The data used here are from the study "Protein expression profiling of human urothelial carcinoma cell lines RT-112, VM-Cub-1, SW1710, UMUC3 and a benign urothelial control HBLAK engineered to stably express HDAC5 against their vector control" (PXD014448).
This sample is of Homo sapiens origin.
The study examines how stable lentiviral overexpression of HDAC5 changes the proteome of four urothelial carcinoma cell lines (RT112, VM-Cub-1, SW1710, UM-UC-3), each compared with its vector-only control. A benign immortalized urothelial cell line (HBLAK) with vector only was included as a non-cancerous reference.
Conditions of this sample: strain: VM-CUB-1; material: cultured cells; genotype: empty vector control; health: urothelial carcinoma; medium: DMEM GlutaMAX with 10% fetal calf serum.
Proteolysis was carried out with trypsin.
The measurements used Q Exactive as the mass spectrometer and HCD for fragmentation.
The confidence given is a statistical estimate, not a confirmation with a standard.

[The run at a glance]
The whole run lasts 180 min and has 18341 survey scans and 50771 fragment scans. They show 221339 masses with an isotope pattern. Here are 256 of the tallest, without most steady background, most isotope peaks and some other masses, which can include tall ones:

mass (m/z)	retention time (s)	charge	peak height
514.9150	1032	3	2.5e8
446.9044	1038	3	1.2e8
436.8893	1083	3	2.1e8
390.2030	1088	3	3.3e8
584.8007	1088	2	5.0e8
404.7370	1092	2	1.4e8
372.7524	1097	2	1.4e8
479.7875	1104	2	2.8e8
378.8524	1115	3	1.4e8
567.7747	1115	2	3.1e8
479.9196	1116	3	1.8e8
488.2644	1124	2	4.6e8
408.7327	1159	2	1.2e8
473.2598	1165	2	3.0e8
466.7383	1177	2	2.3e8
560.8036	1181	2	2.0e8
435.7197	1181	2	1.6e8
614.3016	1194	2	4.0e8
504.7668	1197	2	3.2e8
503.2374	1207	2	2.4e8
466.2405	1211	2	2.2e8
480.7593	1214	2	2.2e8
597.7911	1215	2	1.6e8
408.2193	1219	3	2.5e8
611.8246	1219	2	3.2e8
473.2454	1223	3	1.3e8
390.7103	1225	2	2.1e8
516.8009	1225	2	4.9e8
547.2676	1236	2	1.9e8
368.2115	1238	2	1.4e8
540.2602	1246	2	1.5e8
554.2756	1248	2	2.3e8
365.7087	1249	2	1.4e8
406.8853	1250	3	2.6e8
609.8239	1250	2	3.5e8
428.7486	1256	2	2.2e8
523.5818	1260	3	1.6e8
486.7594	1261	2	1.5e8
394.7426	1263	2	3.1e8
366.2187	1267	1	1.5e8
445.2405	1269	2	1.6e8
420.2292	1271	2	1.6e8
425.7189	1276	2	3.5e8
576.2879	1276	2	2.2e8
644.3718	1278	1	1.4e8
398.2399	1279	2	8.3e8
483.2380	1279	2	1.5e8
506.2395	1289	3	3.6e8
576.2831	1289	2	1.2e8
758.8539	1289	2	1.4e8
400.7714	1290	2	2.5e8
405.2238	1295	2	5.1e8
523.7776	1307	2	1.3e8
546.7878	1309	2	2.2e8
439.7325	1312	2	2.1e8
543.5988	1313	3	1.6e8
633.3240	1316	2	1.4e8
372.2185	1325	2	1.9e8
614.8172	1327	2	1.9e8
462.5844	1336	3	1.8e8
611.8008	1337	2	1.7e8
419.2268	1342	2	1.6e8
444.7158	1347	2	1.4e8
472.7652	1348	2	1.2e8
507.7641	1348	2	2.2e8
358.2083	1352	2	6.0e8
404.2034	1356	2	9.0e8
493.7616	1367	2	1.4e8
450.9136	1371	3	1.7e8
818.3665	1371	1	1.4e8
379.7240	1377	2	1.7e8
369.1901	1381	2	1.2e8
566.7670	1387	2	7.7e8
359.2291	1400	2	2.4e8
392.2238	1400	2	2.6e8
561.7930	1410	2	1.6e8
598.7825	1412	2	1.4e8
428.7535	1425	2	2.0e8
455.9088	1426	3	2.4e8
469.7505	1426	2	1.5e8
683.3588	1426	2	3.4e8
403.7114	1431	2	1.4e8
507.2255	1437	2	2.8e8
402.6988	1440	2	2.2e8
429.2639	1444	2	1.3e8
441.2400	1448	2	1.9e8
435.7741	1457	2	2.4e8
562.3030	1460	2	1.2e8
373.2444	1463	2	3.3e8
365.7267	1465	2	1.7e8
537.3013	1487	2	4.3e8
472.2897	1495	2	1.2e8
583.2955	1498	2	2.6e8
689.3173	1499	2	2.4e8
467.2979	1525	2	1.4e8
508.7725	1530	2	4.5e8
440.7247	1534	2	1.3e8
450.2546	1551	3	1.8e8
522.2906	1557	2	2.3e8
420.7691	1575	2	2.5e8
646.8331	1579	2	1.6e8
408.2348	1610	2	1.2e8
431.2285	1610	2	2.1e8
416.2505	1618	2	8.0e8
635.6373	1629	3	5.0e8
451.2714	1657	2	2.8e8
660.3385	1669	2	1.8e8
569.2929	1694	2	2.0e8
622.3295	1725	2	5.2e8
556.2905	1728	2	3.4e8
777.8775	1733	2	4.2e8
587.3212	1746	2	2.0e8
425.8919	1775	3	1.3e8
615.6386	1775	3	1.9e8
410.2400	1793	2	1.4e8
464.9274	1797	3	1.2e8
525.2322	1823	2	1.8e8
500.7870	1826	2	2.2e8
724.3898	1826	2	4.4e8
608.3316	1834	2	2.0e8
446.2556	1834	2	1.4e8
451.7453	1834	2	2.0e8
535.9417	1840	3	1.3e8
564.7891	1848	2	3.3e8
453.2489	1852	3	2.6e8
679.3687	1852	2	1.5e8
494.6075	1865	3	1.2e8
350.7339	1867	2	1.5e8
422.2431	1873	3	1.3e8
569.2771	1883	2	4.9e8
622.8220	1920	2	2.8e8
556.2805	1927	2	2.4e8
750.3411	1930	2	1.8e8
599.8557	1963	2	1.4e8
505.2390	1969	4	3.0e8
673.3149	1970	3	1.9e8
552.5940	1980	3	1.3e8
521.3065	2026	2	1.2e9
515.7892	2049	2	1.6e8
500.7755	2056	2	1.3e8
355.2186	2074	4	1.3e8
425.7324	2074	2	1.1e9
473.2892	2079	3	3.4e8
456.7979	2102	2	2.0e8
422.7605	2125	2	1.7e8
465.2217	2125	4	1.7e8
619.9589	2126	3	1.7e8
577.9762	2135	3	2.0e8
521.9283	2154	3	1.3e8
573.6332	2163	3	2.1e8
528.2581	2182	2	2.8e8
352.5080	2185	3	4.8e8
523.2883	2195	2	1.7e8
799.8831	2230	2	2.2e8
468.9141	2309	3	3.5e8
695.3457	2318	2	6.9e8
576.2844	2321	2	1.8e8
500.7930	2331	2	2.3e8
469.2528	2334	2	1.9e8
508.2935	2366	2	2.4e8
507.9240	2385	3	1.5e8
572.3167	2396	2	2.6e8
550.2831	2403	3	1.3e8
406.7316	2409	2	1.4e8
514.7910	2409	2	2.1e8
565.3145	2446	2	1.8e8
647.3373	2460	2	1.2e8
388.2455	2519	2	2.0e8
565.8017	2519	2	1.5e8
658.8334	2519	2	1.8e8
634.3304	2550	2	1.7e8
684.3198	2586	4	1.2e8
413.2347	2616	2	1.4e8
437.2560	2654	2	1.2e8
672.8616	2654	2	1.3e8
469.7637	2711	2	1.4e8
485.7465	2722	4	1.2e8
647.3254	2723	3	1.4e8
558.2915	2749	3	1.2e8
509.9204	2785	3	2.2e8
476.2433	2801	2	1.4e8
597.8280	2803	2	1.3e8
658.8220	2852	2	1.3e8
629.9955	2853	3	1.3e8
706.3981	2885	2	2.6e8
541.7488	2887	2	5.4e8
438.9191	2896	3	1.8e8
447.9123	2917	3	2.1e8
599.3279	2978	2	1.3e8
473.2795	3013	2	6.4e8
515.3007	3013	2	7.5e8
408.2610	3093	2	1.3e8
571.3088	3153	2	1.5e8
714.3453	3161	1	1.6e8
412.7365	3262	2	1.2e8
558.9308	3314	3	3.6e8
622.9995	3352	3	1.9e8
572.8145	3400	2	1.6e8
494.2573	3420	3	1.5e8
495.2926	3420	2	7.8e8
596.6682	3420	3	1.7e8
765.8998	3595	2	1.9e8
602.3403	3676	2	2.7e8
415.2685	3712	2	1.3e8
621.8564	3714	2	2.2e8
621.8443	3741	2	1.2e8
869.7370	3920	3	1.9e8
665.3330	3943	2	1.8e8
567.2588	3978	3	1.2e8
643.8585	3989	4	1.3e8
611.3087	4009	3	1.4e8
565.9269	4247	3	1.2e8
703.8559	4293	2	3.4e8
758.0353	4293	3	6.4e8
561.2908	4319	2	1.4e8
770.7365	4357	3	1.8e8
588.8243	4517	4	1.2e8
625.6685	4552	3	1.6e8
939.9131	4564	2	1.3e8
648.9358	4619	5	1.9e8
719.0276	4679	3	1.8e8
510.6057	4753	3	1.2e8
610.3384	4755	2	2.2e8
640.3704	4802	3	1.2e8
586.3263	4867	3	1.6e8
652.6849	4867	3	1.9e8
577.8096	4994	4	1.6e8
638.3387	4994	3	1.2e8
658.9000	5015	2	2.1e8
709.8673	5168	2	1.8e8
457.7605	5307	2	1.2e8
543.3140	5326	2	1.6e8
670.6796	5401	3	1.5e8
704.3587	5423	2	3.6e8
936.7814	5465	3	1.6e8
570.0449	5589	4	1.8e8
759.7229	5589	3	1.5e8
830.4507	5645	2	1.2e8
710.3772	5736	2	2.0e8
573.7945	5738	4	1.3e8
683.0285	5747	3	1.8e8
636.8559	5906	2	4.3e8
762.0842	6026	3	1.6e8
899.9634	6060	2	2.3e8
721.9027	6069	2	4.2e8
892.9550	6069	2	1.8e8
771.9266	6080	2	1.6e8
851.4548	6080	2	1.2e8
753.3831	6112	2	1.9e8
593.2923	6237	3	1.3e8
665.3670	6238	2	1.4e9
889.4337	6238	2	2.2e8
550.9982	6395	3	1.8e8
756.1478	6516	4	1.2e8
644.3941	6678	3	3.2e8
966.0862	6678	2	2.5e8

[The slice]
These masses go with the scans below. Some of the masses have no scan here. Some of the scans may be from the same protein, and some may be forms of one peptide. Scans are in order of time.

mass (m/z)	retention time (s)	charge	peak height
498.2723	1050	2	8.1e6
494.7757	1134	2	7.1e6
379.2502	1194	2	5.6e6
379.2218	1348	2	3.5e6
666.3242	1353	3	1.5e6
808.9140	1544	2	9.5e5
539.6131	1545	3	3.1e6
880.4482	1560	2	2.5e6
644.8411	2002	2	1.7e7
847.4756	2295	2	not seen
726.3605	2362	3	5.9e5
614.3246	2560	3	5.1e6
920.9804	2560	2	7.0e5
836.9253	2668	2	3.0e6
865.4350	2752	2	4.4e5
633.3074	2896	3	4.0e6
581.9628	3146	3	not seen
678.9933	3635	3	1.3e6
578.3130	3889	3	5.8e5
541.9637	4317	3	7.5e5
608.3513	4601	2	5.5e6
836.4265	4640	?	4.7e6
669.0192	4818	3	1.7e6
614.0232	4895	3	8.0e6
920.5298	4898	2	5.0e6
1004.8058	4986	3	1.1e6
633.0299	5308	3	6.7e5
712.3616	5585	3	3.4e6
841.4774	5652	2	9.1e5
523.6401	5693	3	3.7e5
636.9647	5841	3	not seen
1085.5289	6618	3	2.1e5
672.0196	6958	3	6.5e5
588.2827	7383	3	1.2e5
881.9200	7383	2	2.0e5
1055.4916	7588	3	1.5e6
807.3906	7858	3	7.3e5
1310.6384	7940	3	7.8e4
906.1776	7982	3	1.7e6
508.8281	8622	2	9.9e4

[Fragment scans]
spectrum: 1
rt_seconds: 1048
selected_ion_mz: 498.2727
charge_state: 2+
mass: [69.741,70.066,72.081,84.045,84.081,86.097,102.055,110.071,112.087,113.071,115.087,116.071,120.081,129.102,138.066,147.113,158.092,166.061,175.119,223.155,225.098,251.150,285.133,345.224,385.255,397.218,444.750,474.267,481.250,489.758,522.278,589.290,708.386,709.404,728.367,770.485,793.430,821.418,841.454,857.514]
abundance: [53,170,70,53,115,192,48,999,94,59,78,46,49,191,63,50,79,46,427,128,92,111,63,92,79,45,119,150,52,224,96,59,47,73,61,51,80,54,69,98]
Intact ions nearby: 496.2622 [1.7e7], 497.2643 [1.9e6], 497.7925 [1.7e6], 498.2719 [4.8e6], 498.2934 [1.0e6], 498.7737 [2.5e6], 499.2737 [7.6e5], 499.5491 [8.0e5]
Marked peaks:
| m/z | ion |
|---|---|
| 84.045 | immonium E-H2O |
| 86.097 | immonium L/I |
| 102.055 | immonium E |
| 110.071 | immonium H |
| 112.087 | immonium R-NH3 |
| 158.092 | y1-NH3 |
| 175.119 | y1 |
| 223.155 | a2 |
| 251.150 | b2 |
| 345.224 | y3 |
| 474.267 | y4 |
| 489.758 | prec-NH3^2 |
| 522.278 | b4 |
| 589.290 | y5 |
| 728.367 | y6-NH3 |
| 793.430 | a7 |
| 821.418 | b7 |
| 841.454 | y7-NH3 |
Match: HLRDEGLR
Confidence: 99%
Lower-ranked matches: none in contention

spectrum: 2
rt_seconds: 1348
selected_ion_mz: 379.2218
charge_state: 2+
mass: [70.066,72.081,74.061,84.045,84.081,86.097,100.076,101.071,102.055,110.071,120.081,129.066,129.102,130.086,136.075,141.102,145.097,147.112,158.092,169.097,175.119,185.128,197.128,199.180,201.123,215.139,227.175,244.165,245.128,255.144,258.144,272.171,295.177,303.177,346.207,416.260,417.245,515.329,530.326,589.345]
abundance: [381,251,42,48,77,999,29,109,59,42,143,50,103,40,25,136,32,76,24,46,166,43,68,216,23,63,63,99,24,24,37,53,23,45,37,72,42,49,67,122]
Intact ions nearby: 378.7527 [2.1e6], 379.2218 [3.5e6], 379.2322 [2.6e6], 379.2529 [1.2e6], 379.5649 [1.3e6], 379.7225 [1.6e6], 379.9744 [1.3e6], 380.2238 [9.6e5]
Marked peaks:
| m/z | ion |
|---|---|
| 70.066 | immonium P |
| 72.081 | immonium V |
| 120.081 | immonium F |
| 141.102 | a2 |
| 158.092 | y1-NH3 |
| 169.097 | b2 |
| 175.119 | y1 |
| 295.177 | y5^2 |
| 589.345 | y5 |
Match: APPFVAR
Confidence: 55%
Lower-ranked matches: none in contention

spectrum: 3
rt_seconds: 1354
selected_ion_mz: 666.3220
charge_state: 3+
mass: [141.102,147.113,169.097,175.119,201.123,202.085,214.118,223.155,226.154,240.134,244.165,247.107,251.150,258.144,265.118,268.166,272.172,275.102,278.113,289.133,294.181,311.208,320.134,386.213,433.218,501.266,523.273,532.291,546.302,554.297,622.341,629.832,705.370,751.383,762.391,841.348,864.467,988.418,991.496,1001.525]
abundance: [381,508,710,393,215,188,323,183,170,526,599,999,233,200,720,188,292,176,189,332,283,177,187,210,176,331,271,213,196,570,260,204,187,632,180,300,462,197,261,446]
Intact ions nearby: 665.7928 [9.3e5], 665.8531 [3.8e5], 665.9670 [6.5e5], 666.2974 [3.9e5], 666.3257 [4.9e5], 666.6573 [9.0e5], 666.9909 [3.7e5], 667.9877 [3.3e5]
Marked peaks:
| m/z | ion |
|---|---|
| 147.113 | y1 |
| 226.154 | y2-H2O |
| 244.165 | y2 |
| 320.134 | b3-NH3 |
| 433.218 | b4-NH3 |
| 532.291 | y4 |
| 546.302 | b5-NH3 |
Match: QAHILLDC[Carbamidomethyl]GEDNVC[Carbamidomethyl]KPK
Confidence: 60%
Lower-ranked matches: none in contention

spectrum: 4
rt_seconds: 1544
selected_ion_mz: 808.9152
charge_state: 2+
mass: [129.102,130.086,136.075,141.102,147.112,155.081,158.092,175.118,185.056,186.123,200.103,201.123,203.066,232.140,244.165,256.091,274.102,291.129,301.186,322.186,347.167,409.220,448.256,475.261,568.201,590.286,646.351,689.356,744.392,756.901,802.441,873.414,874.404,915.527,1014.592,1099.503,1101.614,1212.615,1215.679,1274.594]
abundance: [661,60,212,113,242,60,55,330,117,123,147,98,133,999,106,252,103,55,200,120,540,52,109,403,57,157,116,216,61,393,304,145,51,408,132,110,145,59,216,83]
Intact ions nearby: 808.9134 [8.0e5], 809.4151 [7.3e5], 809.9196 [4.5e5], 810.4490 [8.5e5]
Marked peaks:
| m/z | ion |
|---|---|
| 158.092 | y1-NH3 |
| 175.118 | y1 |
| 185.056 | b2-H2O |
| 200.103 | int(AQ) |
| 203.066 | b2 |
| 232.140 | y2 |
| 256.091 | b3-H2O |
| 274.102 | b3 |
| 347.167 | y3 |
| 475.261 | y4 |
| 590.286 | y5 |
| 689.356 | y6 |
| 802.441 | y7 |
| 915.527 | y8 |
| 1014.592 | y9 |
| 1101.614 | y10 |
Match: DSAQNSVIIVDKN[Deamidated]GR
Confidence: 99%
Lower-ranked matches: none in contention

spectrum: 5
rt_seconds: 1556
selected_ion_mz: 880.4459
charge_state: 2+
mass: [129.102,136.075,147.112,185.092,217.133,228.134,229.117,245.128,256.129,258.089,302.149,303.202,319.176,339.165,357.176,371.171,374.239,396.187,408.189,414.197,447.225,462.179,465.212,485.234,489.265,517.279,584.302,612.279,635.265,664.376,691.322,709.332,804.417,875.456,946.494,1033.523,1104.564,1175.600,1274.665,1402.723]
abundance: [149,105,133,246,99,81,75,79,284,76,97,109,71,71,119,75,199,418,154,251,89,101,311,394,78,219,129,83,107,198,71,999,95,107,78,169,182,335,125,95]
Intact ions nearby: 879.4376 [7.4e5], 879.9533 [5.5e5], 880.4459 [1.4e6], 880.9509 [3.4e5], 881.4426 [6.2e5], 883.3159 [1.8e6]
Marked peaks:
| m/z | ion |
|---|---|
| 129.102 | y1-H2O |
| 147.112 | y1 |
| 804.417 | y8 |
| 875.456 | y9 |
| 946.494 | y10 |
| 1033.523 | y11 |
| 1104.564 | y12 |
| 1175.600 | y13 |
| 1274.665 | y14 |
| 1402.723 | y16 |
Match: [Carbamyl]-AAATGAVAASAASGQAEGKK
Confidence: 25%
Lower-ranked matches: none in contention

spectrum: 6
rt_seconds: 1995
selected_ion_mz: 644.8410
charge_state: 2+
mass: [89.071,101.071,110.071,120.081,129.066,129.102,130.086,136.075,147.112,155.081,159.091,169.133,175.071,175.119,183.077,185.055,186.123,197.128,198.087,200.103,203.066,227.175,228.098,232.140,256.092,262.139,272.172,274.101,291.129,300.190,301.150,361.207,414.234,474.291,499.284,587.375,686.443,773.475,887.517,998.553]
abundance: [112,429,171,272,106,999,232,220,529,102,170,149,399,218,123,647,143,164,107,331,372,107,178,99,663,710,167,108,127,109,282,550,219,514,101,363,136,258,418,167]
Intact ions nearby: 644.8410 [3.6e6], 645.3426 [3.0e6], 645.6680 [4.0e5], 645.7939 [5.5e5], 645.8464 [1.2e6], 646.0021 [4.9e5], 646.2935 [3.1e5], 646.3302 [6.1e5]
Compared with scan 4, this peptide measures about 328.15 Da lighter. The peaks in common include scan 4's b2 and b3. Moved by the same mass: scan 4's y4 to 147.112 (y1 here), y5 to 262.139 (y2 here), y6 to 361.207 (y3 here), y7 to 474.291 (y4 here), y8 to 587.375 (y5 here).
Marked peaks:
| m/z | ion |
|---|---|
| 101.071 | immonium Q |
| 129.102 | y1-H2O |
| 130.086 | y1-NH3 |
| 147.112 | y1 |
| 175.071 | a2 |
| 185.055 | b2-H2O |
| 200.103 | int(AQ) |
| 203.066 | b2 |
| 227.175 | int(II) |
| 256.092 | b3-H2O |
| 262.139 | y2 |
| 274.101 | b3 |
| 300.190 | int(SVI) |
| 301.150 | int(NSV) |
| 361.207 | y3 |
| 414.234 | int(NSVI) |
| 474.291 | y4 |
| 499.284 | y9-H2O^2 |
| 587.375 | y5 |
| 686.443 | y6 |
| 773.475 | y7 |
| 887.517 | y8 |
| 998.553 | y9-NH3 |
Match: DSAQNSVIIVDK
Confidence: 99%
Lower-ranked matches: none in contention

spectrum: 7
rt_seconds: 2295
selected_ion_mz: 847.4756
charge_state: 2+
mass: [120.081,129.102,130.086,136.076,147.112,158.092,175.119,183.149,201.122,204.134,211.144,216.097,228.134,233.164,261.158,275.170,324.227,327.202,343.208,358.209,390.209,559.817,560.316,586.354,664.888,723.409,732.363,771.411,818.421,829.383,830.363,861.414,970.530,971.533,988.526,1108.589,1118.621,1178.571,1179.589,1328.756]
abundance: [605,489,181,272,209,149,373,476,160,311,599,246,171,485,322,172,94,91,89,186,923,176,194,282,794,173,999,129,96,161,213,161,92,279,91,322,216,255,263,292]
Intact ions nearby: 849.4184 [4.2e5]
Marked peaks: nothing assigned
Match: no confident match

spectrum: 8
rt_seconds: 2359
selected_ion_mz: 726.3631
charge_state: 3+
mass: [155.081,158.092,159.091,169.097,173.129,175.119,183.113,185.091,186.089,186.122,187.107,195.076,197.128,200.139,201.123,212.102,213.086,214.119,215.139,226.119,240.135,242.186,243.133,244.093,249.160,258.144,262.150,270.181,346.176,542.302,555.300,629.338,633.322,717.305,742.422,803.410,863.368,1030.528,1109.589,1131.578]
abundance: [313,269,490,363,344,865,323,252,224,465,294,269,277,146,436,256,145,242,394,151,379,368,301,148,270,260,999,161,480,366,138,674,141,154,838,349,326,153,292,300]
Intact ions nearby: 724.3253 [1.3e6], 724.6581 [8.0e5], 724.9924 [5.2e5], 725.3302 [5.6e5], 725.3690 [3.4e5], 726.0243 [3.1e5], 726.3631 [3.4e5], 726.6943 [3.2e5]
Marked peaks:
| m/z | ion |
|---|---|
| 158.092 | y1-NH3 |
| 175.119 | y1 |
| 197.128 | b2-H2O |
| 215.139 | b2 |
| 226.119 | y3^2 |
Match: TIQTAFRQYQMNKNFER via the M+2 peak
Confidence: 35%
Lower-ranked matches: none in contention

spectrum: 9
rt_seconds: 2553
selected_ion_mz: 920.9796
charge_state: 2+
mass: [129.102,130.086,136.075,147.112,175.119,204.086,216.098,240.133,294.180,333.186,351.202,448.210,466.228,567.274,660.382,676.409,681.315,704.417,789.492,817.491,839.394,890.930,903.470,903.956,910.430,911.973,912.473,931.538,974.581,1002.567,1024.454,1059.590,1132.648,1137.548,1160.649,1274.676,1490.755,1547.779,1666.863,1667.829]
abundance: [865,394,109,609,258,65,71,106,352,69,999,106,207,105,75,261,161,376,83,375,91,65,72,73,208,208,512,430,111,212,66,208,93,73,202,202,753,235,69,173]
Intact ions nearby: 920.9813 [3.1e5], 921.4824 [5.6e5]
Marked peaks:
| m/z | ion |
|---|---|
| 129.102 | y1-H2O |
| 130.086 | y1-NH3 |
| 136.075 | immonium Y |
| 147.112 | y1 |
| 216.098 | int(TN) |
| 294.180 | y2 |
| 351.202 | y3 |
| 466.228 | y4 |
| 567.274 | y5 |
| 676.409 | a6 |
| 681.315 | y6 |
| 704.417 | b6 |
| 789.492 | a7 |
| 817.491 | b7 |
| 839.394 | y8 |
| 910.430 | y9 |
| 911.973 | prec-H2O^2 |
| 912.473 | prec-NH3^2 |
| 931.538 | b8 |
| 974.581 | a9 |
| 1002.567 | b9 |
| 1024.454 | y10 |
| 1059.590 | b10 |
| 1132.648 | a11 |
| 1137.548 | y11 |
| 1160.649 | b11 |
| 1274.676 | b12 |
| 1490.755 | b14 |
| 1547.779 | b15 |
| 1666.863 | y16-H2O |
| 1667.829 | y16-NH3 |
Match: RVYATILNAGTNTDGFK
Confidence: 99%
Lower-ranked matches: none in contention

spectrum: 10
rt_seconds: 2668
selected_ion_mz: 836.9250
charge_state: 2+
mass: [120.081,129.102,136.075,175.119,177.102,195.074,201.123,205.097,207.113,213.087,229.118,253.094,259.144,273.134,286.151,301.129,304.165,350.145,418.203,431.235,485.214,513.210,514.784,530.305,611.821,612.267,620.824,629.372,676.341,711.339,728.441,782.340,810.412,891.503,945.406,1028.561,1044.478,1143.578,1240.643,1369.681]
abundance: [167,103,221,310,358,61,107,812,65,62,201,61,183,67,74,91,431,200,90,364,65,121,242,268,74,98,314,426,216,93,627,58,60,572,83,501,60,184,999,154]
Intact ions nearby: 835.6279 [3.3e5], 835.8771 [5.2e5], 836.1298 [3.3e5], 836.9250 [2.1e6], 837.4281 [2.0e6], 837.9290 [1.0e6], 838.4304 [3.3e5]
Marked peaks:
| m/z | ion |
|---|---|
| 120.081 | immonium F |
| 136.075 | immonium Y |
| 175.119 | y1 |
| 177.102 | a2 |
| 201.123 | int(VE-CO) |
| 205.097 | b2 |
| 213.087 | int(PD) |
| 229.118 | int(VE) |
| 253.094 | int(DH) |
| 273.134 | int(HY-CO) |
| 286.151 | b3-H2O |
| 301.129 | int(HY) |
| 304.165 | b3 |
| 350.145 | int(PDH) |
| 431.235 | y4 |
| 513.210 | int(PDHY) |
| 514.784 | y9^2 |
| 530.305 | y5 |
| 611.821 | y11-H2O^2 |
| 620.824 | y11^2 |
| 629.372 | y6 |
| 676.341 | y12-H2O^2 |
| 728.441 | y7 |
| 782.340 | b7 |
| 891.503 | y8 |
| 945.406 | b8 |
| 1028.561 | y9 |
| 1044.478 | b9 |
| 1143.578 | y10 |
| 1240.643 | y11 |
| 1369.681 | y12 |
Match: GFVEPDHYVVVGAQR
Confidence: 99%
Lower-ranked matches: none in contention

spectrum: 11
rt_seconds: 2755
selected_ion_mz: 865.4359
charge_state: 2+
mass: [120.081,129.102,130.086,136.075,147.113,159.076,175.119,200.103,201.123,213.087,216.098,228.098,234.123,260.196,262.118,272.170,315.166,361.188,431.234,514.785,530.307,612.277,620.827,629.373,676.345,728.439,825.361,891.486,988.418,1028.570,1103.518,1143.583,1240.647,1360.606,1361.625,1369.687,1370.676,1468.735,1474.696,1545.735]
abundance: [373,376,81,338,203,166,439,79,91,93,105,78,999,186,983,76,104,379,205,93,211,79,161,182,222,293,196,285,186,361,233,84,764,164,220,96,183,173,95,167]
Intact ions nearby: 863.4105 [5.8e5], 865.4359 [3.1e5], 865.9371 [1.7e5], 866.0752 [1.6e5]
Relative to scan 10, this peptide measures about 57.02 Da heavier. The peaks in common include that scan's y6, y7, y9, y9^2, y10, y11, y11^2 and y12. Shifted by that mass: that scan's b2 to 262.118, b3 to 361.188.
Marked peaks:
| m/z | ion |
|---|---|
| 120.081 | immonium F |
| 136.075 | immonium Y |
| 175.119 | y1 |
| 200.103 | int(AQ) |
| 213.087 | int(PD) |
| 234.123 | a2 |
| 262.118 | b2 |
| 361.188 | b3 |
| 431.234 | y4 |
| 514.785 | y9^2 |
| 530.307 | y5 |
| 612.277 | int(PDHYV) |
| 620.827 | y11^2 |
| 629.373 | y6 |
| 676.345 | y12-H2O^2 |
| 728.439 | y7 |
| 1028.570 | y9 |
| 1143.583 | y10 |
| 1240.647 | y11 |
| 1369.687 | y12 |
| 1468.735 | y13 |
Match: [Carbamidomethyl]-GFVEPDHYVVVGAQR
Confidence: 65%
Lower-ranked matches: none in contention

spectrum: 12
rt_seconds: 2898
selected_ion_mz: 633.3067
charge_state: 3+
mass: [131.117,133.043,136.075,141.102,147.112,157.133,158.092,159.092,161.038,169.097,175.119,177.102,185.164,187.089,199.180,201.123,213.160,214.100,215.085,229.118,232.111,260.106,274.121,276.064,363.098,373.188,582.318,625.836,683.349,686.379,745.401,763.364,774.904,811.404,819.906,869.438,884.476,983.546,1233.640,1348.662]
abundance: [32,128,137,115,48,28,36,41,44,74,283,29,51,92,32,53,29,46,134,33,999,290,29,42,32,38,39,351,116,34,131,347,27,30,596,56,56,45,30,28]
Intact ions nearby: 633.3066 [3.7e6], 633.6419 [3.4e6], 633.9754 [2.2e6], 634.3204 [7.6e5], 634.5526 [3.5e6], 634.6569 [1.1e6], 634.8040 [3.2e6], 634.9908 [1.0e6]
Marked peaks:
| m/z | ion |
|---|---|
| 133.043 | a1 |
| 136.075 | immonium Y |
| 158.092 | y1-NH3 |
| 175.119 | y1 |
| 185.164 | int(VI-CO) |
| 213.160 | int(VI) |
| 232.111 | a2 |
| 260.106 | b2 |
| 274.121 | int(IC[Carbamidomethyl]) |
| 276.064 | int(C[Carbamidomethyl]D) |
| 363.098 | int(C[Carbamidomethyl]DS) |
| 373.188 | b3 |
| 582.318 | y9^2 |
| 625.836 | y10^2 |
| 683.349 | y11^2 |
| 745.401 | y6 |
| 763.364 | y12^2 |
| 819.906 | y13^2 |
| 869.438 | y14^2 |
| 884.476 | y7-NH3 |
| 983.546 | y8-NH3 |
| 1233.640 | y10-NH3 |
| 1348.662 | y11-NH3 |
Match: C[Carbamidomethyl]VIC[Carbamidomethyl]DSYVRPC[Carbamidomethyl]TLVR
Confidence: 99%
Lower-ranked matches: none in contention

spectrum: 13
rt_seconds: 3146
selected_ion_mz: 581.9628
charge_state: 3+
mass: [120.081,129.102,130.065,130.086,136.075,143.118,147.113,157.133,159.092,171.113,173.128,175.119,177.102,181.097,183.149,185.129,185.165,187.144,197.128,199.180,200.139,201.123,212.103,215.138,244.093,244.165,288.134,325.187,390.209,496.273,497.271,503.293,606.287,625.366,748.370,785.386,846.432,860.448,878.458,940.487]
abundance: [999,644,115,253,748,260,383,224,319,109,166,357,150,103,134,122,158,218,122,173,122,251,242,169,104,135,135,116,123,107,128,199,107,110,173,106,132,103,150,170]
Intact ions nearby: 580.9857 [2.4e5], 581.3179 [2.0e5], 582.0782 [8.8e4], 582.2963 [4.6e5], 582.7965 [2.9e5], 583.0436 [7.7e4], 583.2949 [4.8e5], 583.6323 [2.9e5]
Marked peaks:
| m/z | ion |
|---|---|
| 129.102 | y1-H2O |
| 130.086 | y1-NH3 |
| 136.075 | immonium Y |
| 147.113 | y1 |
| 157.133 | a2 |
| 185.129 | b2 |
| 940.487 | y8 |
Match: LAGGYENVPTVDIHMK
Confidence: 60%
Lower-ranked matches: none in contention

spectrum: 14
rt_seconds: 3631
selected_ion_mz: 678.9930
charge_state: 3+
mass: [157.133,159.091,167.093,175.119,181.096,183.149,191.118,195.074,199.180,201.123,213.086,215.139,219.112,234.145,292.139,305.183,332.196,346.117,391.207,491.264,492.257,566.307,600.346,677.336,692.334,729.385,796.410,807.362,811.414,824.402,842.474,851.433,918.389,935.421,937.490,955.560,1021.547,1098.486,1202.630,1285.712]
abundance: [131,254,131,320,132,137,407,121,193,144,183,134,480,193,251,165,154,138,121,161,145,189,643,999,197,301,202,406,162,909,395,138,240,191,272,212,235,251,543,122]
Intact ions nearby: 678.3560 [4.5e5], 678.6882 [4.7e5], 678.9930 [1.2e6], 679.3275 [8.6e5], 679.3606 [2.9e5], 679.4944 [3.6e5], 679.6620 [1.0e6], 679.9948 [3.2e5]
Marked peaks:
| m/z | ion |
|---|---|
| 159.091 | immonium W |
| 167.093 | a1 |
| 201.123 | int(VT) |
| 234.145 | y2 |
| 292.139 | b2 |
| 305.183 | y3 |
| 391.207 | b3 |
| 491.264 | y4 |
| 492.257 | b4 |
| 677.336 | b6 |
| 692.334 | y6 |
| 796.410 | a7 |
| 807.362 | y7 |
| 824.402 | b7 |
| 918.389 | y8-NH3 |
| 935.421 | y8 |
| 937.490 | b8 |
| 1098.486 | y9 |
Match: [Carbamidomethyl]-HPVTGQFLYQDSNWASK
Confidence: 40%
Lower-ranked matches: H[Carbamidomethyl]PVTGQFLYQDSNWASK, probability 30%
The doubt is over which residue is modified.

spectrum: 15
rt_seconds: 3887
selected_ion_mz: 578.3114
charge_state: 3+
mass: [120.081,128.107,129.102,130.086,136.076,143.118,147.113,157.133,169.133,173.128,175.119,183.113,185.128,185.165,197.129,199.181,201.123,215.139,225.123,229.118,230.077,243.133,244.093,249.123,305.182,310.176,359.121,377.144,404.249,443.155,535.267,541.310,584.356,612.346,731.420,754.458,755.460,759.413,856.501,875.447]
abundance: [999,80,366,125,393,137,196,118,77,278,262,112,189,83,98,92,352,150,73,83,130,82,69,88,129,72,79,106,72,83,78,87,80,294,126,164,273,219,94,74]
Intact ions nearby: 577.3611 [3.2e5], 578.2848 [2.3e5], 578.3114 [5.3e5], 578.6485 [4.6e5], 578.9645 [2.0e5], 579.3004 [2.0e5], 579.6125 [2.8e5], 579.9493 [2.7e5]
Marked peaks:
| m/z | ion |
|---|---|
| 120.081 | b2-NH3^2 |
| 129.102 | y1-H2O |
| 130.086 | y1-NH3 |
| 147.113 | y1 |
| 305.182 | y3 |
| 359.121 | int(NED) |
| 404.249 | y4 |
| 541.310 | b5 |
| 612.346 | b6 |
| 731.420 | a7 |
| 759.413 | b7 |
| 875.447 | y8 |
Match: RVDGLAFVNEDIVASK
Confidence: 90%
Lower-ranked matches: none in contention

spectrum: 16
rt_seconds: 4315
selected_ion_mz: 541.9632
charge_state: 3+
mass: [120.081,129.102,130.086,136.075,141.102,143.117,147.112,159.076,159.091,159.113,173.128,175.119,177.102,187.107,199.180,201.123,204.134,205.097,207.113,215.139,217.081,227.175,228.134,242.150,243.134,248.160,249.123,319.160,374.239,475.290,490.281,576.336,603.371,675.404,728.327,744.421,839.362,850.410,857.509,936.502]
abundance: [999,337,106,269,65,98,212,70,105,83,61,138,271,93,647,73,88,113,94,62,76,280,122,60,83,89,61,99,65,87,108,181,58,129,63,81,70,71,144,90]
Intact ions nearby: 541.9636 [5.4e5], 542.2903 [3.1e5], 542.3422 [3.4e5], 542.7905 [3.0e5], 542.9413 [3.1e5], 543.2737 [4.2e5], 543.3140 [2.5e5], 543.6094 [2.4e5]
Marked peaks:
| m/z | ion |
|---|---|
| 120.081 | immonium F |
| 129.102 | y1-H2O |
| 130.086 | y1-NH3 |
| 147.112 | y1 |
| 177.102 | a1 |
| 205.097 | b1 |
| 374.239 | y3 |
| 475.290 | y4 |
| 576.336 | y5 |
| 675.404 | y6 |
| 850.410 | b7 |
Match: [Carbamidomethyl]-FKGPFTDVVTTNLK
Confidence: 85%
Lower-ranked matches: none in contention

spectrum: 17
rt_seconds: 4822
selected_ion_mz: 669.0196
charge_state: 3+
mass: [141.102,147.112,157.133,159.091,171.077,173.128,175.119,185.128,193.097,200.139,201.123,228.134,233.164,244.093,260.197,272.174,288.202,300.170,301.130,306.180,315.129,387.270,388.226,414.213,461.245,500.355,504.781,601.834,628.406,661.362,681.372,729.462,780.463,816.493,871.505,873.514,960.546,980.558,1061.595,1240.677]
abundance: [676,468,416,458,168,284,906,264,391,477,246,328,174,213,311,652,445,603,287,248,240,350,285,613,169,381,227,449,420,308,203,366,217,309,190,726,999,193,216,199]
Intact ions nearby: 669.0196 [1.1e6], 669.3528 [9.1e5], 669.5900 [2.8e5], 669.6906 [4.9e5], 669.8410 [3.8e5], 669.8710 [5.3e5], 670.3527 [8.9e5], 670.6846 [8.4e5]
Marked peaks:
| m/z | ion |
|---|---|
| 159.091 | immonium W |
| 173.128 | int(LS-CO) |
| 175.119 | y1 |
| 200.139 | int(NL-CO) |
| 201.123 | int(LS) |
| 228.134 | int(NL) |
| 244.093 | int(EN) |
| 272.174 | a2 |
| 288.202 | y2 |
| 300.170 | b2 |
| 301.130 | int(WN) |
| 387.270 | y3 |
| 414.213 | b3 |
| 500.355 | y4 |
| 729.462 | y6 |
| 816.493 | y7 |
| 873.514 | y8 |
| 960.546 | y9 |
| 1061.595 | y10 |
Match: IWNLSENSTSGSTQLVLR
Confidence: 99%
Lower-ranked matches: none in contention

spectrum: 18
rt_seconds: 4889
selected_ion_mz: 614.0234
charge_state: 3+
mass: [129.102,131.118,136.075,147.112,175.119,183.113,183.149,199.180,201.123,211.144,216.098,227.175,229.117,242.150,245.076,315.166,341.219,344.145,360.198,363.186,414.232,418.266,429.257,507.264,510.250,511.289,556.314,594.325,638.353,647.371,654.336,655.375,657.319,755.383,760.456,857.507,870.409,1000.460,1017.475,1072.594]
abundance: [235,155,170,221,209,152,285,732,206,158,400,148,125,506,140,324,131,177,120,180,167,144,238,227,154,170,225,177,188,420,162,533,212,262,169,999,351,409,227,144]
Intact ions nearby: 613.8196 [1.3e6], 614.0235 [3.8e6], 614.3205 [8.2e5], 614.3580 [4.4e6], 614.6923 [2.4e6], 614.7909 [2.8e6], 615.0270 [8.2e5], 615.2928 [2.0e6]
Marked peaks:
| m/z | ion |
|---|---|
| 129.102 | y1-H2O |
| 147.112 | y1 |
| 201.123 | y4-NH3^2 |
| 242.150 | b2 |
| 315.166 | int(VTN) |
| 341.219 | b3 |
| 414.232 | int(VTNV) |
| 418.266 | y4 |
| 429.257 | y8^2 |
| 511.289 | int(PLTQA) |
| 556.314 | b5 |
| 638.353 | b6-NH3 |
| 647.371 | y6 |
| 655.375 | b6 |
| 760.456 | y7 |
| 857.507 | y8 |
| 1072.594 | y10 |
Match: LQVTNVLSQPLTQATVK
Confidence: 99%
Lower-ranked matches: none in contention
Apparently also in the isolation window: NPFDTFFGQR (2+, m/z 614.79): y1 175.119, y3 360.198, y4 507.264, y5 654.336, y6 755.383, y7 870.409, y8 1017.475

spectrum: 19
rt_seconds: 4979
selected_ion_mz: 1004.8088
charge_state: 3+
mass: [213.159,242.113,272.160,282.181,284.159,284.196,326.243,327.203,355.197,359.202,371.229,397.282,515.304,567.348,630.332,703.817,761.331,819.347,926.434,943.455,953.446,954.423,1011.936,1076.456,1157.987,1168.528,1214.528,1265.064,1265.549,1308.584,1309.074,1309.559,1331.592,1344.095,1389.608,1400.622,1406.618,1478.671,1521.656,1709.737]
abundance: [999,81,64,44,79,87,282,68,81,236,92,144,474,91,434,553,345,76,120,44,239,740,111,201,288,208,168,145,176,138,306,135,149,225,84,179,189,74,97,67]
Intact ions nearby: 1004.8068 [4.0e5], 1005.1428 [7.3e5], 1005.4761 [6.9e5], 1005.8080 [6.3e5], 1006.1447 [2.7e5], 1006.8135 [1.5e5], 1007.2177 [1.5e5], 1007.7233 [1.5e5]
Marked peaks:
| m/z | ion |
|---|---|
| 213.159 | b2 |
| 272.160 | int(IAS) |
| 284.196 | int(VIA) |
| 326.243 | b3 |
| 359.202 | y3 |
| 397.282 | b4 |
| 515.304 | y4 |
| 567.348 | b6-H2O |
| 630.332 | y5 |
| 703.817 | y12^2 |
| 761.331 | y13^2 |
| 926.434 | y8-NH3 |
| 943.455 | y8 |
| 954.423 | y17^2 |
| 1011.936 | y18^2 |
| 1076.456 | y19^2 |
| 1157.987 | y20^2 |
| 1214.528 | y21^2 |
| 1265.064 | y22^2 |
| 1331.592 | y11-H2O |
| 1344.095 | y24^2 |
| 1389.608 | y12-NH3 |
| 1400.622 | y25^2 |
| 1406.618 | y12 |
| 1521.656 | y13 |
Match: LVIASTLYEDGTLDDGEYNPTDDRPSR
Confidence: 99%
Lower-ranked matches: none in contention
Apparently also in the isolation window: LSVAC[Carbamidomethyl]FYGGTPYGGQFER (2+, m/z 1004.97): b4 371.229, y8 953.446, y13 1478.671, y15 1709.737

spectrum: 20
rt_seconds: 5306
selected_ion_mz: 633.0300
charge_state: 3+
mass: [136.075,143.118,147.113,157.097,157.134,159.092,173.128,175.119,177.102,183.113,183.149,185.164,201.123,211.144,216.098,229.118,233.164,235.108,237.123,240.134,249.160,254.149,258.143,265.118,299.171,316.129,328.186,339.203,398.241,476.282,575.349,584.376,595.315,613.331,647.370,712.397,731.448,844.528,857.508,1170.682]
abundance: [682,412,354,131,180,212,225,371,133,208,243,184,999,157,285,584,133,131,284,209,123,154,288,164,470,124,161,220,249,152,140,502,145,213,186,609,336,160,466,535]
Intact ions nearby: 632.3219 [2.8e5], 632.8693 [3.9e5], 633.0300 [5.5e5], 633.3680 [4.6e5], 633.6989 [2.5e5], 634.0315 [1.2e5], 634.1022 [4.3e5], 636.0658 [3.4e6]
Marked peaks:
| m/z | ion |
|---|---|
| 143.118 | a1 |
| 147.113 | y1 |
| 201.123 | y4-NH3^2 |
| 299.171 | b2 |
| 339.203 | int(QPL) |
| 398.241 | b3 |
| 595.315 | b5-H2O |
| 613.331 | b5 |
| 647.370 | y6 |
| 712.397 | b6 |
| 857.508 | y8 |
Match: [Carbamidomethyl]-LQVTNVLSQPLTQATVK
Confidence: 40%
Lower-ranked matches: none in contention

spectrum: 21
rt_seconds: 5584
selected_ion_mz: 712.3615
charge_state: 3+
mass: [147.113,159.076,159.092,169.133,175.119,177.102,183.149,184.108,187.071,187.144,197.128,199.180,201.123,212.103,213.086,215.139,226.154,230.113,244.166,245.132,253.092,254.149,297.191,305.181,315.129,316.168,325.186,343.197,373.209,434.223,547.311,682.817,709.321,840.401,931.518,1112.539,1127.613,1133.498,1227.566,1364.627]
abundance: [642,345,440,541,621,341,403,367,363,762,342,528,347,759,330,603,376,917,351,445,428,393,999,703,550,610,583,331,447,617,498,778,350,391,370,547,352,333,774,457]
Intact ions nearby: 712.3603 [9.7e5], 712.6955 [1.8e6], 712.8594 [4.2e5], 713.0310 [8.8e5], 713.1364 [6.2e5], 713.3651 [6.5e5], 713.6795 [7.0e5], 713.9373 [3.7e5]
Marked peaks:
| m/z | ion |
|---|---|
| 147.113 | y1 |
| 159.076 | int(GT) |
| 187.144 | int(TL-CO) |
| 197.128 | int(TL-H2O) |
| 201.123 | y2-NH3 |
| 212.103 | b3-H2O |
| 215.139 | int(TL) |
| 230.113 | b3 |
| 245.132 | int(IM) |
| 253.092 | int(HD) |
| 305.181 | y3 |
| 316.168 | int(IMA) |
| 325.186 | b4-H2O |
| 343.197 | b4 |
| 434.223 | y4 |
| 547.311 | y5 |
| 682.817 | y12^2 |
| 840.401 | y15^2 |
| 1112.539 | y10 |
| 1227.566 | y11 |
| 1364.627 | y12 |
Match: AGTLIMALHDSSDYLLESAK
Confidence: 99%
Lower-ranked matches: none in contention

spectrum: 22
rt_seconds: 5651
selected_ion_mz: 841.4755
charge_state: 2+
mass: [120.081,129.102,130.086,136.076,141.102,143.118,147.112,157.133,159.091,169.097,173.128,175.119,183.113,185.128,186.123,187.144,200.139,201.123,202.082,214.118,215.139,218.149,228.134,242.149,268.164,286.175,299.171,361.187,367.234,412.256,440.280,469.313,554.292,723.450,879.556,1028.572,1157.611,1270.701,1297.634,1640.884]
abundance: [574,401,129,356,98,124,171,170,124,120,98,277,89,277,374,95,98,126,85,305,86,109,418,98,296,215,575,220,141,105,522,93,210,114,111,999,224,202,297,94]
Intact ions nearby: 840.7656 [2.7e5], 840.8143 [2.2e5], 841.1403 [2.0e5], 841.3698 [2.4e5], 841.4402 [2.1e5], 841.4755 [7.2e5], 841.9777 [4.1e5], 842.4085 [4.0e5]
Marked peaks:
| m/z | ion |
|---|---|
| 175.119 | y1 |
| 200.139 | a2 |
| 214.118 | int(GGV) |
| 228.134 | b2 |
| 299.171 | b3 |
| 412.256 | b4 |
| 1028.572 | y10 |
| 1157.611 | y11 |
| 1270.701 | y12 |
Match: LNALLEPGGVLTISER
Confidence: 90%
Lower-ranked matches: none in contention

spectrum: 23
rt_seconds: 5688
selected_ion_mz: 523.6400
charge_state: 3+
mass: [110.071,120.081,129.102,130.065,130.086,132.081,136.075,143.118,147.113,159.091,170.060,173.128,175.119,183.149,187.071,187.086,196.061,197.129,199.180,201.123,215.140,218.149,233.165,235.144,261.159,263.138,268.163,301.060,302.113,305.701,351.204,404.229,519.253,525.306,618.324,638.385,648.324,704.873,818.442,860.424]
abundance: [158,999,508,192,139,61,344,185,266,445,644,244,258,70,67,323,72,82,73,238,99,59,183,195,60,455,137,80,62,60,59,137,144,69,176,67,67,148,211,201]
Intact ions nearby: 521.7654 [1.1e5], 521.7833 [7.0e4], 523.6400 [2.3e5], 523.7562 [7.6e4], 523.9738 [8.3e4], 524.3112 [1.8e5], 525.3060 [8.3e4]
Marked peaks:
| m/z | ion |
|---|---|
| 129.102 | y1-H2O |
| 130.086 | y1-NH3 |
| 147.113 | y1 |
| 159.091 | immonium W |
| 201.123 | y2-NH3 |
| 218.149 | y2 |
| 268.163 | int(PGL) |
| 404.229 | y3 |
| 519.253 | y4 |
| 525.306 | b5 |
| 618.324 | y5 |
| 638.385 | b6 |
| 818.442 | y7 |
Match: LKEPGLLSLVDWAK
Confidence: 99%
Lower-ranked matches: none in contention

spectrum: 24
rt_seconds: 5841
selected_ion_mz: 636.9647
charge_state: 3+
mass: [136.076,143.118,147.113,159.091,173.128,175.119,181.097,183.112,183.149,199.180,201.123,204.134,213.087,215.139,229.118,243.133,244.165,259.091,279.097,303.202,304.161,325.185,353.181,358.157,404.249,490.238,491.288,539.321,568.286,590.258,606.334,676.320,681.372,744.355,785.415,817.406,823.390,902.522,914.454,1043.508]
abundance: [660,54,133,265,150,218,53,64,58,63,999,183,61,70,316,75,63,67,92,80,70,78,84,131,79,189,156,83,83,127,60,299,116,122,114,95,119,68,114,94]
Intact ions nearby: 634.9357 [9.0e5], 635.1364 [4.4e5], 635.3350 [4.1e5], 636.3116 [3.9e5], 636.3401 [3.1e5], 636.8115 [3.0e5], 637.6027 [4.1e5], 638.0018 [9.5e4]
Marked peaks:
| m/z | ion |
|---|---|
| 136.076 | immonium Y |
| 159.091 | immonium W |
| 175.119 | y1 |
| 304.161 | y2 |
| 490.238 | y3 |
| 676.320 | y4 |
| 823.390 | y5 |
Match: [Acetyl]-M[Oxidation]LQTLYDYFWWER
Confidence: 90%
Lower-ranked matches: none in contention
Apparently also in the isolation window: DLEEFFSTVGK (2+, m/z 636.31): y1 147.113, y2 204.134, b2 229.118, y3 303.202, y4 404.249, y7 785.415, y8 914.454, y9 1043.508

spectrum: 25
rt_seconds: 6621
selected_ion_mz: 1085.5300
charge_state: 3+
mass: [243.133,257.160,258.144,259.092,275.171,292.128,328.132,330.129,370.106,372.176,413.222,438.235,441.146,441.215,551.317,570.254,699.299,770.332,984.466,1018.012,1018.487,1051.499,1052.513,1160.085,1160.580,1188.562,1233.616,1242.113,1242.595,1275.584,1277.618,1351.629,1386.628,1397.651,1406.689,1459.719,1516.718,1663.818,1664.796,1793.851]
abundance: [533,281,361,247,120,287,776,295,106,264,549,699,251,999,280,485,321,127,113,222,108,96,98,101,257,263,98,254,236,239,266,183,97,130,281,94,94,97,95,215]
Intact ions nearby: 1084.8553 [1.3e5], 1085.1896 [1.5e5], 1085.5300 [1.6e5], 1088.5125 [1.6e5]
Marked peaks:
| m/z | ion |
|---|---|
| 257.160 | y2-H2O |
| 258.144 | y2-NH3 |
| 275.171 | y2 |
| 292.128 | int(AYG) |
| 330.129 | int(EEA) |
| 372.176 | int(IEE) |
| 438.235 | y3 |
| 551.317 | y4 |
| 1051.499 | y8 |
| 1160.085 | y19^2 |
| 1160.580 | y19^2 iso1 |
| 1188.562 | y9 |
| 1275.584 | y10 |
| 1386.628 | y11-NH3 |
| 1397.651 | y23-NH3^2 |
| 1516.718 | y12 |
| 1663.818 | y13 |
Match: C[Carbamidomethyl]GLIEEAYGLDKIEFLQSHENQEIYQK
Confidence: 90%
Lower-ranked matches: none in contention

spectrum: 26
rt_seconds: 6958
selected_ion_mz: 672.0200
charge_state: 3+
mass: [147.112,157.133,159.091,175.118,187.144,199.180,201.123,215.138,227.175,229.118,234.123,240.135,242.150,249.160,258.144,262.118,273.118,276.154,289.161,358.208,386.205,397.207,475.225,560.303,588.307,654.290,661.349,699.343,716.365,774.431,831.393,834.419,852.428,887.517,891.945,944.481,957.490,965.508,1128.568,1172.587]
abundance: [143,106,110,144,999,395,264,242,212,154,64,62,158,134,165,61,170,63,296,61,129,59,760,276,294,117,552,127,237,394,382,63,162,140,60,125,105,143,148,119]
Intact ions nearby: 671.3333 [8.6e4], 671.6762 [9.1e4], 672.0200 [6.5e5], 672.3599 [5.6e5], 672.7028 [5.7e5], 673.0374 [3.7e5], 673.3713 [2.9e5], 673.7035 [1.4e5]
Marked peaks:
| m/z | ion |
|---|---|
| 175.118 | y1 |
| 187.144 | a2 |
| 199.180 | int(LI-CO) |
| 201.123 | int(DL-CO) |
| 215.138 | b2 |
| 227.175 | int(LI) |
| 229.118 | int(DL) |
| 242.150 | int(LQ) |
| 289.161 | y3 |
| 475.225 | y5 |
| 588.307 | y6 |
| 699.343 | y7-NH3 |
| 716.365 | y7 |
| 831.393 | y8 |
| 944.481 | y9 |
| 957.490 | b8 |
| 1172.587 | y11 |
Match: TLQEEIKDLIDQLGEGGR
Confidence: 99%
Lower-ranked matches: none in contention

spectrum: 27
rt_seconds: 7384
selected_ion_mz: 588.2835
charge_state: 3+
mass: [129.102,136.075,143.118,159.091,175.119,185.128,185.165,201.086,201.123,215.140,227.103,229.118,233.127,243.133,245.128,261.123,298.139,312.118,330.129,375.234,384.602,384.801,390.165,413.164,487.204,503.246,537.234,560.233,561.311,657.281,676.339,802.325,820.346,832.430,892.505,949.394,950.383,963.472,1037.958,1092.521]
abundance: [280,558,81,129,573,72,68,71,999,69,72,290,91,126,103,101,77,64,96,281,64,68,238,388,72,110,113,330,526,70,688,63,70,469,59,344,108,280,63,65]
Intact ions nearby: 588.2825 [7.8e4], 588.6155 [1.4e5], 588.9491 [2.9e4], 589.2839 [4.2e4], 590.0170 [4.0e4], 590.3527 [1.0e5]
Marked peaks:
| m/z | ion |
|---|---|
| 159.091 | immonium W |
| 175.119 | y1 |
| 185.128 | int(AL) |
| 201.086 | int(EA) |
| 201.123 | a2 |
| 215.140 | int(LE-CO) |
| 229.118 | b2 |
| 243.133 | int(LE) |
| 312.118 | int(EEA-H2O) |
| 330.129 | int(EEA) |
| 375.234 | y3 |
| 487.204 | b4 |
| 561.311 | y4 |
| 676.339 | y5 |
| 832.430 | y7 |
| 963.472 | y8 |
| 1092.521 | y9 |
Match: DLEEALEMGVDWSLR
Confidence: 99%
Lower-ranked matches: none in contention

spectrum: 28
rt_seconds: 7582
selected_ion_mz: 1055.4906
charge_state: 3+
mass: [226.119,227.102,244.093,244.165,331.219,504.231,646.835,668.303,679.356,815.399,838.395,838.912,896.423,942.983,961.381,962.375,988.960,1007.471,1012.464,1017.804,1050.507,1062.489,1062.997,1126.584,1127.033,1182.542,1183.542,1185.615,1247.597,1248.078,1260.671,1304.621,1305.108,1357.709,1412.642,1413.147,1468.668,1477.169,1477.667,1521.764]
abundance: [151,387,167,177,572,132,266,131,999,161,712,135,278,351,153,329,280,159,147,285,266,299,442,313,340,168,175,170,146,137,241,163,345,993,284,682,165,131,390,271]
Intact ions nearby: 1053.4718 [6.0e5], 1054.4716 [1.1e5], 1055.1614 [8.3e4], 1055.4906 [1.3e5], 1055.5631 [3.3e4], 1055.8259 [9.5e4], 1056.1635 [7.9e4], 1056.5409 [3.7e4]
Marked peaks:
| m/z | ion |
|---|---|
| 331.219 | y2 |
| 504.231 | y8^2 |
| 668.303 | y12^2 |
| 838.395 | y15^2 |
| 988.960 | y17^2 |
| 1007.471 | y8 |
| 1062.489 | y18^2 |
| 1062.997 | y18^2 iso1 |
| 1127.033 | y19^2 |
| 1182.542 | y20-NH3^2 |
| 1247.597 | y21^2 |
| 1305.108 | y22^2 |
| 1413.147 | y24^2 |
| 1468.668 | y25-H2O^2 |
| 1477.667 | y25^2 |
Match: LPESEN[Deamidated]LQEFWDNLIGGVDMVTDDDRR
Confidence: 40%
Lower-ranked matches: LPESENLQEFWDNLIGGVDMVTDDDRR via the M+1 peak, probability 35%; LPESENLQ[Deamidated]EFWDNLIGGVDMVTDDDRR, probability 15%

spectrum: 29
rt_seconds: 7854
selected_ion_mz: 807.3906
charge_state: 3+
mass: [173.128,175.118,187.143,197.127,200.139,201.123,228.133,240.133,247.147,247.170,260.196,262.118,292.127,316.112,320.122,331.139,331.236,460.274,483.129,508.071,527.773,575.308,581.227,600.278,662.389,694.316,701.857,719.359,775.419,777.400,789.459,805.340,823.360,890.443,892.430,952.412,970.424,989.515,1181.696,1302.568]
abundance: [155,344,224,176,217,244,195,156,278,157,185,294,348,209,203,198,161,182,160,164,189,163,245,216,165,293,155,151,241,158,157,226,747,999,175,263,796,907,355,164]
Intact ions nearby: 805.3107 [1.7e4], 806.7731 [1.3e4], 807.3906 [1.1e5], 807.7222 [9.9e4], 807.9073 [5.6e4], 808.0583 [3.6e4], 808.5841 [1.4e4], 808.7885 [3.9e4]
Marked peaks:
| m/z | ion |
|---|---|
| 173.128 | int(SL-CO) |
| 201.123 | int(SL) |
| 260.196 | y2 |
| 262.118 | int(FN) |
| 316.112 | int(DEA) |
| 331.236 | y3 |
| 460.274 | y4 |
| 575.308 | y5 |
| 581.227 | b5 |
| 694.316 | b6 |
| 775.419 | y7 |
| 805.340 | b7-H2O |
| 823.360 | b7 |
| 890.443 | y8 |
| 952.412 | b8-H2O |
| 970.424 | b8 |
| 989.515 | y9 |
Match: EQHDALEFFNSLVDSLDEALK
Confidence: 99%
Lower-ranked matches: none in contention

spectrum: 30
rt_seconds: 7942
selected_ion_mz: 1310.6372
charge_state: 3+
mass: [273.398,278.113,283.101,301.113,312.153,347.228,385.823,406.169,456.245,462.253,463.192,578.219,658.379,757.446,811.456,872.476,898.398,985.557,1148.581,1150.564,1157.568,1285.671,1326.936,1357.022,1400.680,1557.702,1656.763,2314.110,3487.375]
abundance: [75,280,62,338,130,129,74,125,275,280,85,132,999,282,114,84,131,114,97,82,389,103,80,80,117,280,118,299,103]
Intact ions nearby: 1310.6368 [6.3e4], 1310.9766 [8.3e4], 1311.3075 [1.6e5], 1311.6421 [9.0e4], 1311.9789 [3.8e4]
Marked peaks:
| m/z | ion |
|---|---|
| 278.113 | b2 |
| 301.113 | int(QGD) |
| 312.153 | int(DVP) |
| 347.228 | y3 |
| 406.169 | b3 |
| 456.245 | int(PSSAL) |
| 462.253 | y4 |
| 463.192 | b4 |
| 578.219 | b5 |
| 658.379 | y6 |
| 757.446 | y7 |
| 872.476 | y8 |
| 985.557 | y9 |
| 1148.581 | y20-H2O^2 |
| 1157.568 | y20^2 |
| 1285.671 | y11 |
| 1400.680 | y12 |
| 2314.110 | y20 |
Match: [Carbamidomethyl]-GYQGDPSSALLELLDPEQNANFLDHYLDVPVDLSK
Confidence: 40%
Lower-ranked matches: none in contention

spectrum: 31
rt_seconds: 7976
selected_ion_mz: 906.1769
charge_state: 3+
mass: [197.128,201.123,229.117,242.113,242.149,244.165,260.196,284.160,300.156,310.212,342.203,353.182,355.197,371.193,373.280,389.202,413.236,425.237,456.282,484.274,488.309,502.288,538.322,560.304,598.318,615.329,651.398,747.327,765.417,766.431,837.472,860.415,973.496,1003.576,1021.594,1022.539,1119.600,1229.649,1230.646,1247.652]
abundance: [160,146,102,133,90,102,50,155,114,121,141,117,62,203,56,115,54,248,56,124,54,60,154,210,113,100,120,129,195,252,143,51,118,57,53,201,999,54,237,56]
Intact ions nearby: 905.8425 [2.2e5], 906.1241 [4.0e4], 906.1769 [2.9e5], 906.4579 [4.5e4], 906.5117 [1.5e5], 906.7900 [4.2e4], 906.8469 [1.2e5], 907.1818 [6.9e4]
Marked peaks: nothing assigned
Match: no peptide assigned

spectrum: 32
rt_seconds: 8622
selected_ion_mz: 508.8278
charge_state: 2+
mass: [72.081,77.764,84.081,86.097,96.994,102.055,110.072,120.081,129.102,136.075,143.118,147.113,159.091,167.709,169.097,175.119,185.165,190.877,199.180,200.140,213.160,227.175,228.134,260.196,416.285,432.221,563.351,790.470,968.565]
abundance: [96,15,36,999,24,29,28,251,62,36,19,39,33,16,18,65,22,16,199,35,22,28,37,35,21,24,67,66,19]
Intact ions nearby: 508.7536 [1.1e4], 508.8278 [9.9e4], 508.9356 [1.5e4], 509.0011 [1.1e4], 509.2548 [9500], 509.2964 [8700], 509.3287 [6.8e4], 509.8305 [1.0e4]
Marked peaks:
| m/z | ion |
|---|---|
| 72.081 | immonium V |
| 84.081 | immonium K-NH3 |
| 86.097 | immonium L/I |
| 120.081 | immonium F |
| 129.102 | y1-H2O |
| 147.113 | y1 |
| 185.165 | int(VI-CO) |
| 199.180 | a2 |
| 200.140 | int(LN-CO) |
| 213.160 | int(VI) |
| 227.175 | b2 |
| 228.134 | int(LN) |
| 260.196 | y2 |
| 416.285 | y4 |
| 432.221 | int(NIFG) |
| 563.351 | y5 |
Match: ILNIFGVIK
Confidence: 99%
Lower-ranked matches: none in contention

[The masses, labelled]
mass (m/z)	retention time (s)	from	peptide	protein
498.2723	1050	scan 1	HLRDEGLR	VAPA
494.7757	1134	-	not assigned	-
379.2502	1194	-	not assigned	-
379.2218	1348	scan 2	APPFVAR (uncertain)	POLDIP2, if the peptide is right
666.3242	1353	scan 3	QAHILLDC[Carbamidomethyl]GEDNVC[Carbamidomethyl]KPK (uncertain)	ITGAV, if the peptide is right
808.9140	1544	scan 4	DSAQNSVIIVDKN[Deamidated]GR	TFRC
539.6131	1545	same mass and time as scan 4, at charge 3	DSAQNSVIIVDKN[Deamidated]GR	TFRC
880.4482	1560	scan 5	[Carbamyl]-AAATGAVAASAASGQAEGKK (only a guess)	SLTM, if the peptide is right
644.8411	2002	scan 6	DSAQNSVIIVDK	TFRC
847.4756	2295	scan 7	not assigned	-
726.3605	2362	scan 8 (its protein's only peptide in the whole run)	TIQTAFRQYQMNKNFER via the M+2 peak (only a guess)	IQSEC1, if the peptide is right (rests on one peptide)
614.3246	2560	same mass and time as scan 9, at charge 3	RVYATILNAGTNTDGFK	FASN
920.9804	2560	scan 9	RVYATILNAGTNTDGFK	FASN
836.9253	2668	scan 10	GFVEPDHYVVVGAQR	TFRC
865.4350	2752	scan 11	[Carbamidomethyl]-GFVEPDHYVVVGAQR (uncertain)	TFRC, if the peptide is right
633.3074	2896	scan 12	C[Carbamidomethyl]VIC[Carbamidomethyl]DSYVRPC[Carbamidomethyl]TLVR	PHF5A
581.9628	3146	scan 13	LAGGYENVPTVDIHMK (uncertain)	PLOD3, if the peptide is right
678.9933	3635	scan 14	[Carbamidomethyl]-HPVTGQFLYQDSNWASK (only a guess)	TFRC, if the peptide is right
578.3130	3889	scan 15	RVDGLAFVNEDIVASK	LRWD1
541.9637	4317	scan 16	[Carbamidomethyl]-FKGPFTDVVTTNLK	VAPA
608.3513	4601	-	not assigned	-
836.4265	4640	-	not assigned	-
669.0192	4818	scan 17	IWNLSENSTSGSTQLVLR	TBL1XR1
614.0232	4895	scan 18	LQVTNVLSQPLTQATVK	RPN2
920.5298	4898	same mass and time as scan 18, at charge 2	LQVTNVLSQPLTQATVK	RPN2
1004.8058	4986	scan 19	LVIASTLYEDGTLDDGEYNPTDDRPSR	POLR2H
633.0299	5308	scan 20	[Carbamidomethyl]-LQVTNVLSQPLTQATVK (only a guess)	RPN2, if the peptide is right
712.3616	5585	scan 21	AGTLIMALHDSSDYLLESAK	CERS2
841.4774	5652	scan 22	LNALLEPGGVLTISER	MDN1
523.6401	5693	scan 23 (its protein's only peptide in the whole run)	LKEPGLLSLVDWAK	SETD1A (rests on one peptide)
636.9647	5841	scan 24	[Acetyl]-M[Oxidation]LQTLYDYFWWER	CERS2
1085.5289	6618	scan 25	C[Carbamidomethyl]GLIEEAYGLDKIEFLQSHENQEIYQK	KPNA6
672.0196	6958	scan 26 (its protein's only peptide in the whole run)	TLQEEIKDLIDQLGEGGR	MYH16 (rests on one peptide)
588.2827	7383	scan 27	DLEEALEMGVDWSLR	RTCB
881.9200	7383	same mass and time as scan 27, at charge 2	DLEEALEMGVDWSLR	RTCB
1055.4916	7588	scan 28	LPESEN[Deamidated]LQEFWDNLIGGVDMVTDDDRR (modification uncertain)	FASN
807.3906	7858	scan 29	EQHDALEFFNSLVDSLDEALK	USP9X (or a close relative)
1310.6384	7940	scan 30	[Carbamidomethyl]-GYQGDPSSALLELLDPEQNANFLDHYLDVPVDLSK (only a guess)	LONP1, if the peptide is right
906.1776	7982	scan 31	not assigned	-
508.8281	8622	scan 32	ILNIFGVIK	TFRC

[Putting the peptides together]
- Scans 1 and 16: 2 peptides of Vesicle-associated membrane protein-associated protein A (VAPA, Q9P0L0). These scans cover residues 25-38 and 195-202 of its 249 residues.
- Scans 4, 6, 10 and 32: 4 peptides of Transferrin receptor protein 1 (TFRC, P02786). These scans cover residues 194-208 and 386-409 of its 760 residues. Scans 11 and 14 may belong here too.
- Scans 9 and 28: 2 peptides of Fatty acid synthase (FASN, P49327). These scans cover residues 13-39 and 241-257 of its 2511 residues.
- Scans 21 and 24: 2 peptides of Ceramide synthase 2 (CERS2, Q96G23). These scans cover residues 1-13 and 231-250 of its 380 residues.